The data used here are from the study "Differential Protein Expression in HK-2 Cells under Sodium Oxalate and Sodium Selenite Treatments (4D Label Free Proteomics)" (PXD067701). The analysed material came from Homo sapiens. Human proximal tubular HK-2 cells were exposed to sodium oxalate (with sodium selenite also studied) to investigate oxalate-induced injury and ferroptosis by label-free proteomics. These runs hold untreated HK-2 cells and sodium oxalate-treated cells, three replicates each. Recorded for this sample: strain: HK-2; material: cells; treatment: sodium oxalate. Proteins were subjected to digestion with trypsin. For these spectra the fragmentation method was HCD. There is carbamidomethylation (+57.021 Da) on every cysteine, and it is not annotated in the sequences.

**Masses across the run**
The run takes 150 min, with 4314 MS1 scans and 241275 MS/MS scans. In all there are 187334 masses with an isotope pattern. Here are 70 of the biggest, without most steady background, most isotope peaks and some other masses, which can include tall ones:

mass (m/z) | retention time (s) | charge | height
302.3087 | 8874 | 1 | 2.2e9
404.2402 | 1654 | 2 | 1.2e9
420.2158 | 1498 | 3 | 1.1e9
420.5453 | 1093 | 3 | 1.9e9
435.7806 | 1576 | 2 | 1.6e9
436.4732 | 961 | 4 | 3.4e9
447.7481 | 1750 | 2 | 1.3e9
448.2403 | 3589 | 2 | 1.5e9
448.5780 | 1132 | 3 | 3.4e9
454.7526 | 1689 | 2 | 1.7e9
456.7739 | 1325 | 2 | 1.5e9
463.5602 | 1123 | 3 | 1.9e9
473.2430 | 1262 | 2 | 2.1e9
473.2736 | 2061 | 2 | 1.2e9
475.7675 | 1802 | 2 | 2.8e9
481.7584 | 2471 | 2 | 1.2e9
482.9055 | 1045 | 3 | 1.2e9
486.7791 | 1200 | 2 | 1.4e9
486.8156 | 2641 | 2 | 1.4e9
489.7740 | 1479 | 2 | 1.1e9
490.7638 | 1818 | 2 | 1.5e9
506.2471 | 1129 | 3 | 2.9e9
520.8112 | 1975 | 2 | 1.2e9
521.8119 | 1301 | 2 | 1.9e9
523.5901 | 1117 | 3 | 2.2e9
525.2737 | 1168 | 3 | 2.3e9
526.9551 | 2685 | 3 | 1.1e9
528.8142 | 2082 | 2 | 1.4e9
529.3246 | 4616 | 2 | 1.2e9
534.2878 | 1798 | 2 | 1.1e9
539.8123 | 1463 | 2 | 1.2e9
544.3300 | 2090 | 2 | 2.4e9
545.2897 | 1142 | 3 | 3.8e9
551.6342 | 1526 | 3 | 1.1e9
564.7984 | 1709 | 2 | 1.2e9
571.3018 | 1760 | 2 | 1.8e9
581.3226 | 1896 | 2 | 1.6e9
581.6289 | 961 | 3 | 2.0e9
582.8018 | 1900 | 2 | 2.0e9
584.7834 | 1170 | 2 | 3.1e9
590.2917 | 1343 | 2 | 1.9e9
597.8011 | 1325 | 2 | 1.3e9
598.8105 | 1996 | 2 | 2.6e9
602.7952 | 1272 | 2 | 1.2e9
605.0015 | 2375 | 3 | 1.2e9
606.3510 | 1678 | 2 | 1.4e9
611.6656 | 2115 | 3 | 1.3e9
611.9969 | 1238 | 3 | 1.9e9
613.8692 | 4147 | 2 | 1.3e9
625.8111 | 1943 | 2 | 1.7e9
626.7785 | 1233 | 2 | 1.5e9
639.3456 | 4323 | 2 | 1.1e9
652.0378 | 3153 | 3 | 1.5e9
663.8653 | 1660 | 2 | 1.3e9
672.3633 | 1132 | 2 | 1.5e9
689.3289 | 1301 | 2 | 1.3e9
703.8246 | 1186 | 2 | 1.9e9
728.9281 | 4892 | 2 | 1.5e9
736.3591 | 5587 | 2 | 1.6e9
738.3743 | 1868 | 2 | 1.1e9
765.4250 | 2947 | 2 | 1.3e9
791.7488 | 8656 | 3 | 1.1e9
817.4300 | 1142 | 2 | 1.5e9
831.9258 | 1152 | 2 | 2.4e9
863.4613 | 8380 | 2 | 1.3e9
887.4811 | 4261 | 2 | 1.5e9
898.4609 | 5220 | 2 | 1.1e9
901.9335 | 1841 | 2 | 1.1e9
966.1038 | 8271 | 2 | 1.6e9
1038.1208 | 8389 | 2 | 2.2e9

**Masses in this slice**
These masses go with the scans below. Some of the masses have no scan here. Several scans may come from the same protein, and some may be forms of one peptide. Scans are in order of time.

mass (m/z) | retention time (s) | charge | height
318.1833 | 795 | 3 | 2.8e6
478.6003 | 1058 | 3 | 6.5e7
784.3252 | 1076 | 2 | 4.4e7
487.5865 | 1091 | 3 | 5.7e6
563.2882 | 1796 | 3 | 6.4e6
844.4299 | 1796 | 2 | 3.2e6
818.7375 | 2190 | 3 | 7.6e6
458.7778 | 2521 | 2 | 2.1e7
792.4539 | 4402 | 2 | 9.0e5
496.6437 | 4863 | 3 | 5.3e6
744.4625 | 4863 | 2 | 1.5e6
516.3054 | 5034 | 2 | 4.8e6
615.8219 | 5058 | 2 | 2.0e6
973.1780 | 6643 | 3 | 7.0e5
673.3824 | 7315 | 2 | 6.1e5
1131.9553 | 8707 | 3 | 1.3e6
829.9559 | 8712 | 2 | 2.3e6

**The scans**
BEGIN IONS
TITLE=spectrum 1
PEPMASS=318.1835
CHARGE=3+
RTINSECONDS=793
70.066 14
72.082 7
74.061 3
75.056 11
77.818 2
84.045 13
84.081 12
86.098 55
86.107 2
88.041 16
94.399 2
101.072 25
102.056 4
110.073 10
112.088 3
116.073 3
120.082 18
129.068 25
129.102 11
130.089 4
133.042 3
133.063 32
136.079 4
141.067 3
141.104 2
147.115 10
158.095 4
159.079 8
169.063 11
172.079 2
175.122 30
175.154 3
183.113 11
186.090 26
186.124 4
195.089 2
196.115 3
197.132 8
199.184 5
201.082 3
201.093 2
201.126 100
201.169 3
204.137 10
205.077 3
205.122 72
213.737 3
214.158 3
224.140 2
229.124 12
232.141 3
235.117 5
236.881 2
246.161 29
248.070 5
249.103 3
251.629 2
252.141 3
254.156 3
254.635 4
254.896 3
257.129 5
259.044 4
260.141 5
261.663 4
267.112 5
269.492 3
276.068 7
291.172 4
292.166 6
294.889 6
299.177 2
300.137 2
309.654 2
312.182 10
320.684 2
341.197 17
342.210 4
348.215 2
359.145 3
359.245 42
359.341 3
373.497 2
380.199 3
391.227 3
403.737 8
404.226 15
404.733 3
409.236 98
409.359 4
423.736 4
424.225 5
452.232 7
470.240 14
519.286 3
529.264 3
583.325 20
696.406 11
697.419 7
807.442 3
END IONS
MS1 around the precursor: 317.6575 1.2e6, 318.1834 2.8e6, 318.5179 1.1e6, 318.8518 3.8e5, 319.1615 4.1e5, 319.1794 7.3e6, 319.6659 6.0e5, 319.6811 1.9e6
Marked peaks:
y1: 147.115
y1 2+: 74.061
y4: 470.240
y5: 583.325
y5 2+: 292.166
y6: 696.406
y8 3+: 299.177
b2: 129.068
b3: 257.129
y1-H2O: 129.102
y1-NH3: 130.089
y4-H2O: 452.232
y7-NH3: 807.442
y7-H2O 2+: 403.737
y7-NH3 2+: 404.226
a2: 101.072
p-H2O 3+: 312.182
imm. Q-NH3: 84.045
imm. K-NH3: 84.081
imm. L/I: 86.098
imm. D: 88.041
imm. H: 110.073
Best candidate: GAQLIHADK
Posterior probability: 95%
Other candidates: none close

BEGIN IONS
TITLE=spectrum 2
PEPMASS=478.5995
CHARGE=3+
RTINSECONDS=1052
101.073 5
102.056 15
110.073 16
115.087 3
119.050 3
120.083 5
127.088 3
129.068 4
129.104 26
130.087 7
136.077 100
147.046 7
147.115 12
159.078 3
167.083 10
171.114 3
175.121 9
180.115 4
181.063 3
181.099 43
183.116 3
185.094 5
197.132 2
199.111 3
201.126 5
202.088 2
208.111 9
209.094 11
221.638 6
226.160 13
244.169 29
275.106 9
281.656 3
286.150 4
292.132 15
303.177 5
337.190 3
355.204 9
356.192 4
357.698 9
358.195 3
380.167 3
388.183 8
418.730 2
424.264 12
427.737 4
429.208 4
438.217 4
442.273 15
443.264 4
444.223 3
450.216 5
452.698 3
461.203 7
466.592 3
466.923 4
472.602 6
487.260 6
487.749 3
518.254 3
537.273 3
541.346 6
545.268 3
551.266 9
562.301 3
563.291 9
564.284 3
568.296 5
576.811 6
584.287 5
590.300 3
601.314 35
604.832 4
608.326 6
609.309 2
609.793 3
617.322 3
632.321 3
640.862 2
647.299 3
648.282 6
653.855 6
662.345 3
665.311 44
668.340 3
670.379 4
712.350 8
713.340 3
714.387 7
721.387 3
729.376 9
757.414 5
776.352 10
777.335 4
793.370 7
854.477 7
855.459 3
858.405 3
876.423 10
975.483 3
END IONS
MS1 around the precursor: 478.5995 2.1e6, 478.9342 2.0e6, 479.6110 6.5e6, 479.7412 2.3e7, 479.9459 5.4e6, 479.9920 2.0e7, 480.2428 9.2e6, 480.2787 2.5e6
Marked peaks: no assignments
Best candidate: not identified

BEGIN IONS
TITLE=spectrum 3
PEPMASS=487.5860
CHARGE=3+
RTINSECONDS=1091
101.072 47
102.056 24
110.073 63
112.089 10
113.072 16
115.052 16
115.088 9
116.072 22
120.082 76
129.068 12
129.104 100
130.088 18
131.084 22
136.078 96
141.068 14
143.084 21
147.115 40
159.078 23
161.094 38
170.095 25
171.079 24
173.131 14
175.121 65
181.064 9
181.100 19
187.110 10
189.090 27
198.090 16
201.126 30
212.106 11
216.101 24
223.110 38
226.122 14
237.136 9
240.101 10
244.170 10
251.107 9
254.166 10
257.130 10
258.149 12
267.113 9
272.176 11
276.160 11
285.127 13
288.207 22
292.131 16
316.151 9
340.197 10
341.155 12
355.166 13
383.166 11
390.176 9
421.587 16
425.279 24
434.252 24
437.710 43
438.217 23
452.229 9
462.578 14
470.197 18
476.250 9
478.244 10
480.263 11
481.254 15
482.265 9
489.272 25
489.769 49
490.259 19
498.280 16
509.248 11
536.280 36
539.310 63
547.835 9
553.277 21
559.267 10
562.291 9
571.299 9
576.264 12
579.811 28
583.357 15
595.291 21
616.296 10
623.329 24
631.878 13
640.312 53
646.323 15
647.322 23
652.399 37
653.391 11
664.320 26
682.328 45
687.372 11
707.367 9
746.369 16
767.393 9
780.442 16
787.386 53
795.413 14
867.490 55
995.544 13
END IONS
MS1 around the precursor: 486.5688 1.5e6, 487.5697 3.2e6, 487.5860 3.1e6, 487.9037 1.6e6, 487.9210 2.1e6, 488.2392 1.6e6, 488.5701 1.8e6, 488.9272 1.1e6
Marked peaks:
y1: 175.121
y2: 288.207
y4: 539.310
y5: 652.399
y7: 867.490
y7 2+: 434.252
y8: 995.544
y8 2+: 498.280
y9 2+: 579.811
y10 2+: 623.329
b2: 115.052
b3: 216.101
y8-H2O 2+: 489.272
y8-NH3 2+: 489.769
y9-NH3 2+: 571.299
b3-H2O: 198.090
imm. Q: 101.072
imm. H: 110.073
imm. R-NH3: 112.089
imm. Y: 136.078
Best candidate: GGTSYQSQINHIR
Posterior probability: 99%
Other candidates: none close

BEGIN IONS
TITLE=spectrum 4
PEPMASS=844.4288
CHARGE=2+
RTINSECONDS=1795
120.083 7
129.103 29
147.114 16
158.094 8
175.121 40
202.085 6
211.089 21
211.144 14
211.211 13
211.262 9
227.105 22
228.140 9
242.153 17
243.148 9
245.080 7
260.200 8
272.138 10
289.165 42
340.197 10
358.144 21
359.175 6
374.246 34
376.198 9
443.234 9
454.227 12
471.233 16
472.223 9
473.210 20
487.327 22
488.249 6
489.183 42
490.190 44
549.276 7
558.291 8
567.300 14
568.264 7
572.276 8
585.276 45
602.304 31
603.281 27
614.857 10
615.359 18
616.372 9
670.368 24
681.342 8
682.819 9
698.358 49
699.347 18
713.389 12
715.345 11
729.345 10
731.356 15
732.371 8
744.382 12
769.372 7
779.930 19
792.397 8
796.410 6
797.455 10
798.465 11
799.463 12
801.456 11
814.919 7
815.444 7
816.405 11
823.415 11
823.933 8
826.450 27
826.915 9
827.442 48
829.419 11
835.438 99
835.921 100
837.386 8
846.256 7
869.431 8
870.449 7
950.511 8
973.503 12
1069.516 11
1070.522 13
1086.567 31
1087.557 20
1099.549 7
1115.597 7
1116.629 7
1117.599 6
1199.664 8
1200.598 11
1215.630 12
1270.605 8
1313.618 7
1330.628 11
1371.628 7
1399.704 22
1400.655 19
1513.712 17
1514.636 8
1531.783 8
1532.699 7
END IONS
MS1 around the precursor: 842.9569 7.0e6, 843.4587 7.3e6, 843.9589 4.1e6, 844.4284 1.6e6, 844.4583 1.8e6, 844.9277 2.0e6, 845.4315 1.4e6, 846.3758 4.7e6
Marked peaks:
y1: 175.121
y2: 289.165
y6: 731.356
y8: 973.503
y9: 1086.567
y10: 1215.630
y11: 1330.628
b2: 202.085
b4: 473.210
b6: 715.345
b11: 1270.605
b13: 1513.712
y1-NH3: 158.094
y2-NH3: 272.138
y4-H2O: 471.233
y4-NH3: 472.223
y7-H2O: 826.450
y7-NH3: 827.442
y11-NH3: 1313.618
y13-NH3 2+: 792.397
Best candidate: SNRDELELELAENR
Posterior probability: 99%
Other candidates: none close

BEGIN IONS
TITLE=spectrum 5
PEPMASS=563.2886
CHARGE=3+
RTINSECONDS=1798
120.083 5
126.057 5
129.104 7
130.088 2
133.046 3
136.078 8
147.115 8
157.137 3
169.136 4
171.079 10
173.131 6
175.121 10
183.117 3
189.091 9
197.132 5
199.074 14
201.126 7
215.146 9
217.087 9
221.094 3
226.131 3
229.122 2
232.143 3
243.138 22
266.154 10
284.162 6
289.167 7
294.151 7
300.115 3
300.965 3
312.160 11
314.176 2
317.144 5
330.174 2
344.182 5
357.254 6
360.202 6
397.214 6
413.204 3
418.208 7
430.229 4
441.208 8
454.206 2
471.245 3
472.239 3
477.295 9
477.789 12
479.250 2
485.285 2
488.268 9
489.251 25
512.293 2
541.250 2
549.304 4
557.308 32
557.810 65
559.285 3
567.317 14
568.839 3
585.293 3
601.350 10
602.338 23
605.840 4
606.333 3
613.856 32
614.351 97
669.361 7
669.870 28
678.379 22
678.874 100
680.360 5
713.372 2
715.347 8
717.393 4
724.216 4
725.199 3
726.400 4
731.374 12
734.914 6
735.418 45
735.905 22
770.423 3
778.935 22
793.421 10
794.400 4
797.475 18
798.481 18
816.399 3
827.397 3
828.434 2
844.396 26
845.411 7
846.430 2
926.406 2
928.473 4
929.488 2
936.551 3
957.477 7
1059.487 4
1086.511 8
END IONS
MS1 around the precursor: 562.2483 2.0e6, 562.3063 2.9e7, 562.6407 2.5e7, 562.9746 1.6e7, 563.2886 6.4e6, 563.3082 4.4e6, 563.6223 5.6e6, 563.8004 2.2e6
The same neutral mass as scan 4, at another charge and at about the same time. Shared peaks include that scan's b6, y1 and y2.
Marked peaks:
y1: 175.121
y2: 289.167
y3: 418.208
y4: 489.251
y5: 602.338
y6: 731.374
b6: 715.347
b7: 844.396
b8: 957.477
b8 2+: 479.250
b9: 1086.511
y4-H2O: 471.245
y5-NH3: 585.293
y6-H2O: 713.372
b3-NH3 2+: 171.079
a7: 816.399
a8: 929.488
Best candidate: SNRDELELELAENR
Posterior probability: 90%
Other candidates: none close

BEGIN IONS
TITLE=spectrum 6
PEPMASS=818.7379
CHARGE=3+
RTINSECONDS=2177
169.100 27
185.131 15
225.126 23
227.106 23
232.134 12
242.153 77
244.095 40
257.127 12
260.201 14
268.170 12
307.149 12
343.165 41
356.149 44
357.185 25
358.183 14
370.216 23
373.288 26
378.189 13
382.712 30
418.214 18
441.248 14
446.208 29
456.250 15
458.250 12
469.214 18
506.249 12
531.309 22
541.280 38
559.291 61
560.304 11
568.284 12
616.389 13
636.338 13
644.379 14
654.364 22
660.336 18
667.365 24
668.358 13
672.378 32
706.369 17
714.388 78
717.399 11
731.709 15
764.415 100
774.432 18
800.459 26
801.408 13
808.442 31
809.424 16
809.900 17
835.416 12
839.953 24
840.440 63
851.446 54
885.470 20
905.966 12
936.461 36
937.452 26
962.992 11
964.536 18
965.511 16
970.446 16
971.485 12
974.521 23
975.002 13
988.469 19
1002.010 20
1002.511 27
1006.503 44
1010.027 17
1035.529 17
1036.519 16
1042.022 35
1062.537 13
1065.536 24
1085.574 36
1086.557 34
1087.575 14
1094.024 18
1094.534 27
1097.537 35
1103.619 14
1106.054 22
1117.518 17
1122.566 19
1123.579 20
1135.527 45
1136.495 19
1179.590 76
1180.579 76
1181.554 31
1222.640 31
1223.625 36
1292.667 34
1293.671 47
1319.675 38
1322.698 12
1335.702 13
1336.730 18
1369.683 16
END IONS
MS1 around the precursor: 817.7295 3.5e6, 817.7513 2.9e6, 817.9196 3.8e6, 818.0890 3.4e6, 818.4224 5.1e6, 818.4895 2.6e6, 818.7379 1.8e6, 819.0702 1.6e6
Marked peaks:
y6: 667.365
y7: 764.415
y7 2+: 382.712
y8: 851.446
y9: 964.536
y11: 1222.640
y12: 1319.675
y12 2+: 660.336
y20 2+: 1094.024
b2: 169.100
b3: 268.170
b10: 988.469
b11: 1135.527
b10-H2O: 970.446
b11-H2O: 1117.518
y20 2+ iso1: 1094.534
Best candidate: APVPSTCSSTFPEELSPPSHQAK
Posterior probability: 90%
Other candidates: none close

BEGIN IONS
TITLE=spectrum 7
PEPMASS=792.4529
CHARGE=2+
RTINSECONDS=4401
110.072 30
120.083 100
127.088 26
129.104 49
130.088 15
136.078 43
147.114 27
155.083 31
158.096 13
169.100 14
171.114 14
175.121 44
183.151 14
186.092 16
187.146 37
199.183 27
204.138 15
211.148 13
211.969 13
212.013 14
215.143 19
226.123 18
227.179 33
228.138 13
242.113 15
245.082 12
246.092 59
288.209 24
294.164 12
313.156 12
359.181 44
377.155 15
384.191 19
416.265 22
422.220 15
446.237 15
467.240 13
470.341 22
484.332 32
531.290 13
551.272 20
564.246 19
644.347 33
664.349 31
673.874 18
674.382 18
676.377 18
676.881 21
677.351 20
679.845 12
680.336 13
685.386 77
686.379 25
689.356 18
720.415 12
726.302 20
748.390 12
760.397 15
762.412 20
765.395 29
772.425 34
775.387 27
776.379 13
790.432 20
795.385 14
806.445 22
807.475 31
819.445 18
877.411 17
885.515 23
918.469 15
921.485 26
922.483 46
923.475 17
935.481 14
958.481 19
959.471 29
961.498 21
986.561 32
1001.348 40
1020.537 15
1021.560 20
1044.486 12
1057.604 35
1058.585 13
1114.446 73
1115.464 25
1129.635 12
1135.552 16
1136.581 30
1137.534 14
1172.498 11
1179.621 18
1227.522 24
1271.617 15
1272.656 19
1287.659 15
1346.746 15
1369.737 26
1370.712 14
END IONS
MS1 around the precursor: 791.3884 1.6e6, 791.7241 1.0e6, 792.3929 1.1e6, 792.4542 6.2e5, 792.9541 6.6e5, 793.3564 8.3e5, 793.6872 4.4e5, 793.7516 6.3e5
Marked peaks:
y1: 175.121
y4: 416.265
y5: 531.290
y7: 772.425
y8: 885.515
y9: 986.561
y10: 1057.604
y14: 1369.737
y14 2+: 685.386
b2: 215.143
y14-H2O 2+: 676.377
b10-H2O: 922.483
b10-NH3: 923.475
a2: 187.146
y14-H2O 2+ iso1: 676.881
Best candidate: TLPGSAATLQLDGLAR
Posterior probability: 99%
Other candidates: none close

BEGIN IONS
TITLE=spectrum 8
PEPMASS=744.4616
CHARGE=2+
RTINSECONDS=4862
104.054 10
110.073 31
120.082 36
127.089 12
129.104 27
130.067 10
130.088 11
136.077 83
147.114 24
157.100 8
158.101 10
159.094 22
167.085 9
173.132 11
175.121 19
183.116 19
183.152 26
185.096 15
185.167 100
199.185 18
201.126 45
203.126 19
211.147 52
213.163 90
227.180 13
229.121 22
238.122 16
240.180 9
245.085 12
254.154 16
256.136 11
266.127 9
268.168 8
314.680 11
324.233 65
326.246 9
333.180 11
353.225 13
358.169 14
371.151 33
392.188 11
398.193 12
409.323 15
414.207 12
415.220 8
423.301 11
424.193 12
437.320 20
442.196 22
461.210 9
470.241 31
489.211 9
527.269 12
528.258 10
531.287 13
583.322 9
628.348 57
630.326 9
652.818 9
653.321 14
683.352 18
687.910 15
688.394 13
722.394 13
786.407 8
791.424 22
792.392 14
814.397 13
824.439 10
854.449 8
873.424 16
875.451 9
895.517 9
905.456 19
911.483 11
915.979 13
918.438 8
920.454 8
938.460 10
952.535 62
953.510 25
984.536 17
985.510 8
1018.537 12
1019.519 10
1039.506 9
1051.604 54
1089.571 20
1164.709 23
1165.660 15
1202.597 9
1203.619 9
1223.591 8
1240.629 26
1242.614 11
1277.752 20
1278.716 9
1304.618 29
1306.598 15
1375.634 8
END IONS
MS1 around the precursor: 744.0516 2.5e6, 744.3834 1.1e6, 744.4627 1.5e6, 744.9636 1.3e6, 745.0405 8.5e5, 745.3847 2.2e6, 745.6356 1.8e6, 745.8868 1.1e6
Relative to scan 1, the neutral mass is about 535.38 Da heavier. Recurring here: scan 1's y1, y4 and y5.
Marked peaks:
y1: 147.114
y3: 333.180
y4: 470.241
y5: 583.322
y8: 895.517
y9: 952.535
y10: 1051.604
y11: 1164.709
y12: 1277.752
y13 2+: 687.910
b2: 211.147
b3: 324.233
b4: 437.320
y1-H2O: 129.104
y1-NH3: 130.088
a2: 183.152
a4: 409.323
internal LIV: 326.246
internal PLIV: 423.301
imm. H: 110.073
Best candidate: LPLIVGAQLIHADK
Posterior probability: 99%
Other candidates: none close

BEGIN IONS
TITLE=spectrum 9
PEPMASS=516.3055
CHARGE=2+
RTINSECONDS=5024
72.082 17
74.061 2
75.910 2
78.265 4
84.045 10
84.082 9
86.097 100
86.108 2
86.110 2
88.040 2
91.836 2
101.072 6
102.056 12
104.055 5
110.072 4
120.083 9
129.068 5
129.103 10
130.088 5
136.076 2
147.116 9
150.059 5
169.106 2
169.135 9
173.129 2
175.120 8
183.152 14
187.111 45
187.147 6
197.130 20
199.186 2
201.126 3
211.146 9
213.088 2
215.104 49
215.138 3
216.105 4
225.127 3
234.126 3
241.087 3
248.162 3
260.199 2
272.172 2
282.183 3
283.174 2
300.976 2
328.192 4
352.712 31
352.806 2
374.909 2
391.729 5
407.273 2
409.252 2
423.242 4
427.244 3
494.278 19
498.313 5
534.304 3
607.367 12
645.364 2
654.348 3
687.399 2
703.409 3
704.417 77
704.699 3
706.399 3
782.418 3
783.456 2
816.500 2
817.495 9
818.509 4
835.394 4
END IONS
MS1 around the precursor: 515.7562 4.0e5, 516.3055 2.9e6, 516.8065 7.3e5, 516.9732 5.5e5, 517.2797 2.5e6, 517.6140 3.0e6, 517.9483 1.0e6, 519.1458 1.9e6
Marked peaks:
y1: 175.120
y3: 423.242
y4: 494.278
y5: 607.367
y6: 704.417
y6 2+: 352.712
y7: 817.495
y7 2+: 409.252
b2: 215.104
b3: 328.192
y6-NH3: 687.399
a1: 88.040
a2: 187.111
internal LP-CO: 183.152
internal LP: 211.146
internal PLA: 282.183
imm. V: 72.082
imm. T: 74.061
imm. L/I: 86.097
imm. F: 120.083
b2 iso1: 216.105
Best candidate: DVLPLAFTR
Posterior probability: 99%
Other candidates: none close

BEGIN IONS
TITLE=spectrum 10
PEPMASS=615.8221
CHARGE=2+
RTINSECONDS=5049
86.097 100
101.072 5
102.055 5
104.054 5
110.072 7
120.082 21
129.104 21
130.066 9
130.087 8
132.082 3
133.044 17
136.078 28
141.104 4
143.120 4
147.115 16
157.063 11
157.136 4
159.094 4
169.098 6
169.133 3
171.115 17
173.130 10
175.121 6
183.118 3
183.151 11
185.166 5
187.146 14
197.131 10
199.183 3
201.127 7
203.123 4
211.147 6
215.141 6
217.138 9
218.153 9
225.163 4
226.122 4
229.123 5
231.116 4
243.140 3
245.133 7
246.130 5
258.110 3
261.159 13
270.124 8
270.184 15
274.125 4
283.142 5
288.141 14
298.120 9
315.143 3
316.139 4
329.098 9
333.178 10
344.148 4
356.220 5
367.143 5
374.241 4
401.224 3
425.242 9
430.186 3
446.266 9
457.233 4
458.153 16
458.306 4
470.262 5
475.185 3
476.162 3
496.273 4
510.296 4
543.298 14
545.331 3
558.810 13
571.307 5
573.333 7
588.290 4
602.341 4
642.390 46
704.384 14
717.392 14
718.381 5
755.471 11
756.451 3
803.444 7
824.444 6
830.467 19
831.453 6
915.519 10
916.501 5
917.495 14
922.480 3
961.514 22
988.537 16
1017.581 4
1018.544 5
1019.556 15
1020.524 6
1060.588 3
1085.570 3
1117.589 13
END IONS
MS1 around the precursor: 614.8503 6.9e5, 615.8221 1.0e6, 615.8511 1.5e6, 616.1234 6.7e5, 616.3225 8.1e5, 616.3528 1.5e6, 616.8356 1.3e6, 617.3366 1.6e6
Marked peaks:
y1: 147.115
y2: 218.153
y3: 333.178
y4: 446.266
y5: 545.331
y6: 642.390
y7: 755.471
y8: 915.519
b3: 476.162
y1-H2O: 129.104
y1-NH3: 130.087
y2-NH3: 201.127
b2-H2O: 298.120
b3-H2O: 458.153
a1: 102.055
a2: 288.141
internal PVID: 425.242
imm. L/I: 86.097
imm. C(cam): 133.044
imm. W: 159.094
Best candidate: EWCLPVIDAK
Posterior probability: 99%
Other candidates: none close

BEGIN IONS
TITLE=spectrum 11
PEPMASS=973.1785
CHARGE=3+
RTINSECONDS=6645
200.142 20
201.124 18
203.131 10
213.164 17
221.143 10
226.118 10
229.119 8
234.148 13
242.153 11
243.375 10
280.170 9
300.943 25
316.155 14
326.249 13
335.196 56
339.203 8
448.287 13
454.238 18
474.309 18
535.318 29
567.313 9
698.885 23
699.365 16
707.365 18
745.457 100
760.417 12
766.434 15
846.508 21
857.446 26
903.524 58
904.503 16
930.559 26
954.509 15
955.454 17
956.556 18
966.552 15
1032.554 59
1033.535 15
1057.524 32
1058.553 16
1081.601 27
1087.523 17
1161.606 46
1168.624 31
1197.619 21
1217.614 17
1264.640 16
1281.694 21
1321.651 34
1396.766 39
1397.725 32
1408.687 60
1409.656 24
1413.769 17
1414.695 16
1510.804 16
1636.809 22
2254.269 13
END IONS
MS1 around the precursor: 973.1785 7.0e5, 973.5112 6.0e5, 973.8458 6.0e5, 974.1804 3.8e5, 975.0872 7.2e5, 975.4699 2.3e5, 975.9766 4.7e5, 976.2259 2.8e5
Marked peaks:
y2: 234.148
y3: 335.196
y4: 448.287
y5: 535.318
y7: 745.457
y8: 846.508
y9: 903.524
y10: 1032.554
y11: 1161.606
y12: 1321.651
y13: 1408.687
y15: 1636.809
b2: 200.142
b7: 766.434
b9: 966.552
b10: 1081.601
b11: 1168.624
b12: 1281.694
b13: 1396.766
b13 2+: 698.885
y26-H2O 2+: 1414.695
b3-NH3: 280.170
internal LS: 201.124
internal LD: 229.119
internal QL: 242.153
internal DLS: 316.155
internal PQLD: 454.238
Best candidate: AKPQLDLSIDSLDLSCEEGTPLSITSK
Posterior probability: 99%
Other candidates: none close

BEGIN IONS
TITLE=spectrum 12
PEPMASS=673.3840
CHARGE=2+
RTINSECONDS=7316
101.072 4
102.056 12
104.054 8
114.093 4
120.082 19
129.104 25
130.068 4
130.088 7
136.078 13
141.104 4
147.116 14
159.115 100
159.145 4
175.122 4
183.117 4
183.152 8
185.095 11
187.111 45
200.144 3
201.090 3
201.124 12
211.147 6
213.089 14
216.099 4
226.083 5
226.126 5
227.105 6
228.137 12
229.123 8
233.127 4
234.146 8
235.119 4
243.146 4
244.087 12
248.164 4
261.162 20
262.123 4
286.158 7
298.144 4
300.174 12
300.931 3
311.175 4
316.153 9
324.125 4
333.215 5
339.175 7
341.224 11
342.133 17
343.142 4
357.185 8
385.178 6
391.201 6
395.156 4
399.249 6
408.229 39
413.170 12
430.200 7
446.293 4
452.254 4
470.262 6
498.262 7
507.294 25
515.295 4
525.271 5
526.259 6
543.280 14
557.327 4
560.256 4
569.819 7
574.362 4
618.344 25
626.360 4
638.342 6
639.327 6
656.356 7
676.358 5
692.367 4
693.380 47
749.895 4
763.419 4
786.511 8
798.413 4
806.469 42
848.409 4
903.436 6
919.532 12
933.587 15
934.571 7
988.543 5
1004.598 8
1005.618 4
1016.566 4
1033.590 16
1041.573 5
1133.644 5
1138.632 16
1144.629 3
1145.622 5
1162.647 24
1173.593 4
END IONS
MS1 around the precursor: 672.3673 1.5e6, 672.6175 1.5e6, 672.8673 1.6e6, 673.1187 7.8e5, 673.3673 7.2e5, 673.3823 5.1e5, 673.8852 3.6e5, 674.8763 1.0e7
Marked peaks:
y1: 147.116
y2: 234.146
y3: 333.215
y4: 446.293
y5: 574.362
y7: 786.511
y8: 933.587
y9: 1004.598
y10: 1133.644
b2: 213.089
b3: 342.133
b4: 413.170
y1-H2O: 129.104
y1-NH3: 130.088
y5-NH3: 557.327
b3-H2O: 324.125
b4-H2O: 395.156
a2: 185.095
a4: 385.178
imm. Q: 101.072
imm. E: 102.056
imm. F: 120.082
Best candidate: DPEAFLVQIVSK
Posterior probability: 99%
Other candidates: none close

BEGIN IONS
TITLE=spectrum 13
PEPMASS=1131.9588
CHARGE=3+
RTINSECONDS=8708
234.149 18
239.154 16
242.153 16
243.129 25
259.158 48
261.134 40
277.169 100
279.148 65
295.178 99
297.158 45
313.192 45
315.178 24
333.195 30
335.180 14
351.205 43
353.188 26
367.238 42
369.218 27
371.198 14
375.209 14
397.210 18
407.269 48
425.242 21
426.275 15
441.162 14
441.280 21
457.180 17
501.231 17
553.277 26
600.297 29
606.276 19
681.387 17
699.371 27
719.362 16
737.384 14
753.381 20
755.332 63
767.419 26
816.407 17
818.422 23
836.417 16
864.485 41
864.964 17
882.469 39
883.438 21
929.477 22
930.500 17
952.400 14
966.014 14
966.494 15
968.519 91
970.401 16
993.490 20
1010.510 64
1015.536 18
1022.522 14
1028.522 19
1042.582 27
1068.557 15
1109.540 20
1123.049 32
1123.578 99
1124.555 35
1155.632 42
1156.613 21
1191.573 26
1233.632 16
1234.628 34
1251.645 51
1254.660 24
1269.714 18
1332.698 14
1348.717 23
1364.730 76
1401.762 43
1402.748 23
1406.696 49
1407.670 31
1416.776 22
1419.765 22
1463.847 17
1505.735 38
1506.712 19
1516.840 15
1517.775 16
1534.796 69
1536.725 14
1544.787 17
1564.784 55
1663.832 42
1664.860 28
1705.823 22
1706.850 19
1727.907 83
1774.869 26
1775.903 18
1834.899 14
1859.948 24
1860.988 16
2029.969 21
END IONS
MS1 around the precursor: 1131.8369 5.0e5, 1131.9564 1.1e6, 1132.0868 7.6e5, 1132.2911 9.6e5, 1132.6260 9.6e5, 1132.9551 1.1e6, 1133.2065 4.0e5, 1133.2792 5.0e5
Marked peaks:
y3: 407.269
y6: 767.419
y8: 1010.510
y9: 1123.578
y10: 1251.645
y11: 1364.730
b4: 313.192
b5: 426.275
b7: 699.371
b13: 1348.717
b14: 1419.765
b15: 1534.796
b18: 1859.948
b18 2+: 930.500
b19 2+: 966.014
b20 2+: 1015.536
y6-H2O 2+: 375.209
y8-NH3: 993.490
y10-H2O: 1233.632
y10-NH3: 1234.628
y13-H2O: 1516.840
b4-H2O: 295.178
b14-H2O: 1401.762
b14-NH3: 1402.748
b15-NH3: 1517.775
internal PVEA: 397.210
Best candidate: GAALLSWVNSLHVADPVEAVLQLQDCSIFIK
Posterior probability: 90%
Other candidates: none close

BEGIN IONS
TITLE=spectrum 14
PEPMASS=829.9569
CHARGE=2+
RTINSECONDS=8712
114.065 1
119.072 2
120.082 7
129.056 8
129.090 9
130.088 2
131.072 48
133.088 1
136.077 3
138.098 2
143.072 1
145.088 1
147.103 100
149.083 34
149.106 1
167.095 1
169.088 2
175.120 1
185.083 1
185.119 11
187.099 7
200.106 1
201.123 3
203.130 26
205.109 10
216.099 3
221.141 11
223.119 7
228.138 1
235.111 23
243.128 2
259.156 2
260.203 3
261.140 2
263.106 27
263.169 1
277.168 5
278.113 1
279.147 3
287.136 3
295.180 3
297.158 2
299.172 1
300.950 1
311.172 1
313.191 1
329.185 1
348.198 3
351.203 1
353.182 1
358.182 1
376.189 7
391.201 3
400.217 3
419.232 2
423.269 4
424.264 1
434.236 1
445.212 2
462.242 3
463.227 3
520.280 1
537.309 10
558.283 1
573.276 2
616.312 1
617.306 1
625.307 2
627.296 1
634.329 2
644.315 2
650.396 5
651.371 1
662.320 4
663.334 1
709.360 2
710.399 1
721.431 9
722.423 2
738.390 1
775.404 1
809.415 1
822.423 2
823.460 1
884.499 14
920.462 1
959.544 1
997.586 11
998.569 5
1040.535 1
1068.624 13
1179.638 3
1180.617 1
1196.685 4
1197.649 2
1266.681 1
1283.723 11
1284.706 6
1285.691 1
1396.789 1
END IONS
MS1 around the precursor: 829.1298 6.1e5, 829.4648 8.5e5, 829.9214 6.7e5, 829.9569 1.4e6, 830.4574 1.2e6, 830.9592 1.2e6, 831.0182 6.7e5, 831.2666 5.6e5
Marked peaks:
y1: 175.120
y4: 462.242
y7: 775.404
b7: 884.499
b9: 1068.624
b10: 1197.649
b11: 1284.706
y3-NH3: 358.182
y4-NH3: 445.212
y5-H2O: 573.276
b6-H2O: 710.399
b7-NH3 2+: 434.236
b10-H2O: 1179.638
b10-NH3: 1180.617
b11-H2O: 1266.681
b11-NH3 2+: 634.329
Best candidate: RSLEELRALESEAR
Posterior probability: 90%
Other candidates: none close

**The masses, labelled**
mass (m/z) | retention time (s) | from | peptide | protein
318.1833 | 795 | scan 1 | GAQLIHADK | HP1BP3
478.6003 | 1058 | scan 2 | unknown | -
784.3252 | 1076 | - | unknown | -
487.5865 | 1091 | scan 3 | GGTSYQSQINHIR | DDX50
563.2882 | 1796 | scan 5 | SNRDELELELAENR | NUMA1
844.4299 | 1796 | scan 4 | SNRDELELELAENR | NUMA1
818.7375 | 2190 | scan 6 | APVPSTCSSTFPEELSPPSHQAK | NUMA1
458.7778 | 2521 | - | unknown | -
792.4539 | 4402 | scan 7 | TLPGSAATLQLDGLAR | MED16
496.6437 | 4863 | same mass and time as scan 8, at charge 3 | LPLIVGAQLIHADK | HP1BP3
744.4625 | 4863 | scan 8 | LPLIVGAQLIHADK | HP1BP3
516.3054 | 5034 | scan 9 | DVLPLAFTR | HP1BP3
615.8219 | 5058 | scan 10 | EWCLPVIDAK | ARCN1
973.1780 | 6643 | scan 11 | AKPQLDLSIDSLDLSCEEGTPLSITSK | NUMA1
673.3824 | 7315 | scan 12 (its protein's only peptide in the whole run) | DPEAFLVQIVSK | CENPL (rests on one peptide)
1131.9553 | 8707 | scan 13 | GAALLSWVNSLHVADPVEAVLQLQDCSIFIK | NUMA1
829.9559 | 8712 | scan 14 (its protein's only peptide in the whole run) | RSLEELRALESEAR | KDM5C (rests on one peptide)

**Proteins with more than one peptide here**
- Scans 1, 8 and 9: 3 peptides of Heterochromatin protein 1-binding protein 3 (HP1BP3, Q5SSJ5). These scans cover residues 16-29 and 261-269 of its 553 residues.
- Scans 4, 5, 6, 11 and 13: 4 peptides of Nuclear mitotic apparatus protein 1 (NUMA1, Q14980). These scans cover residues 8-38, 154-176, 228-241 and 1714-1740 of its 2115 residues.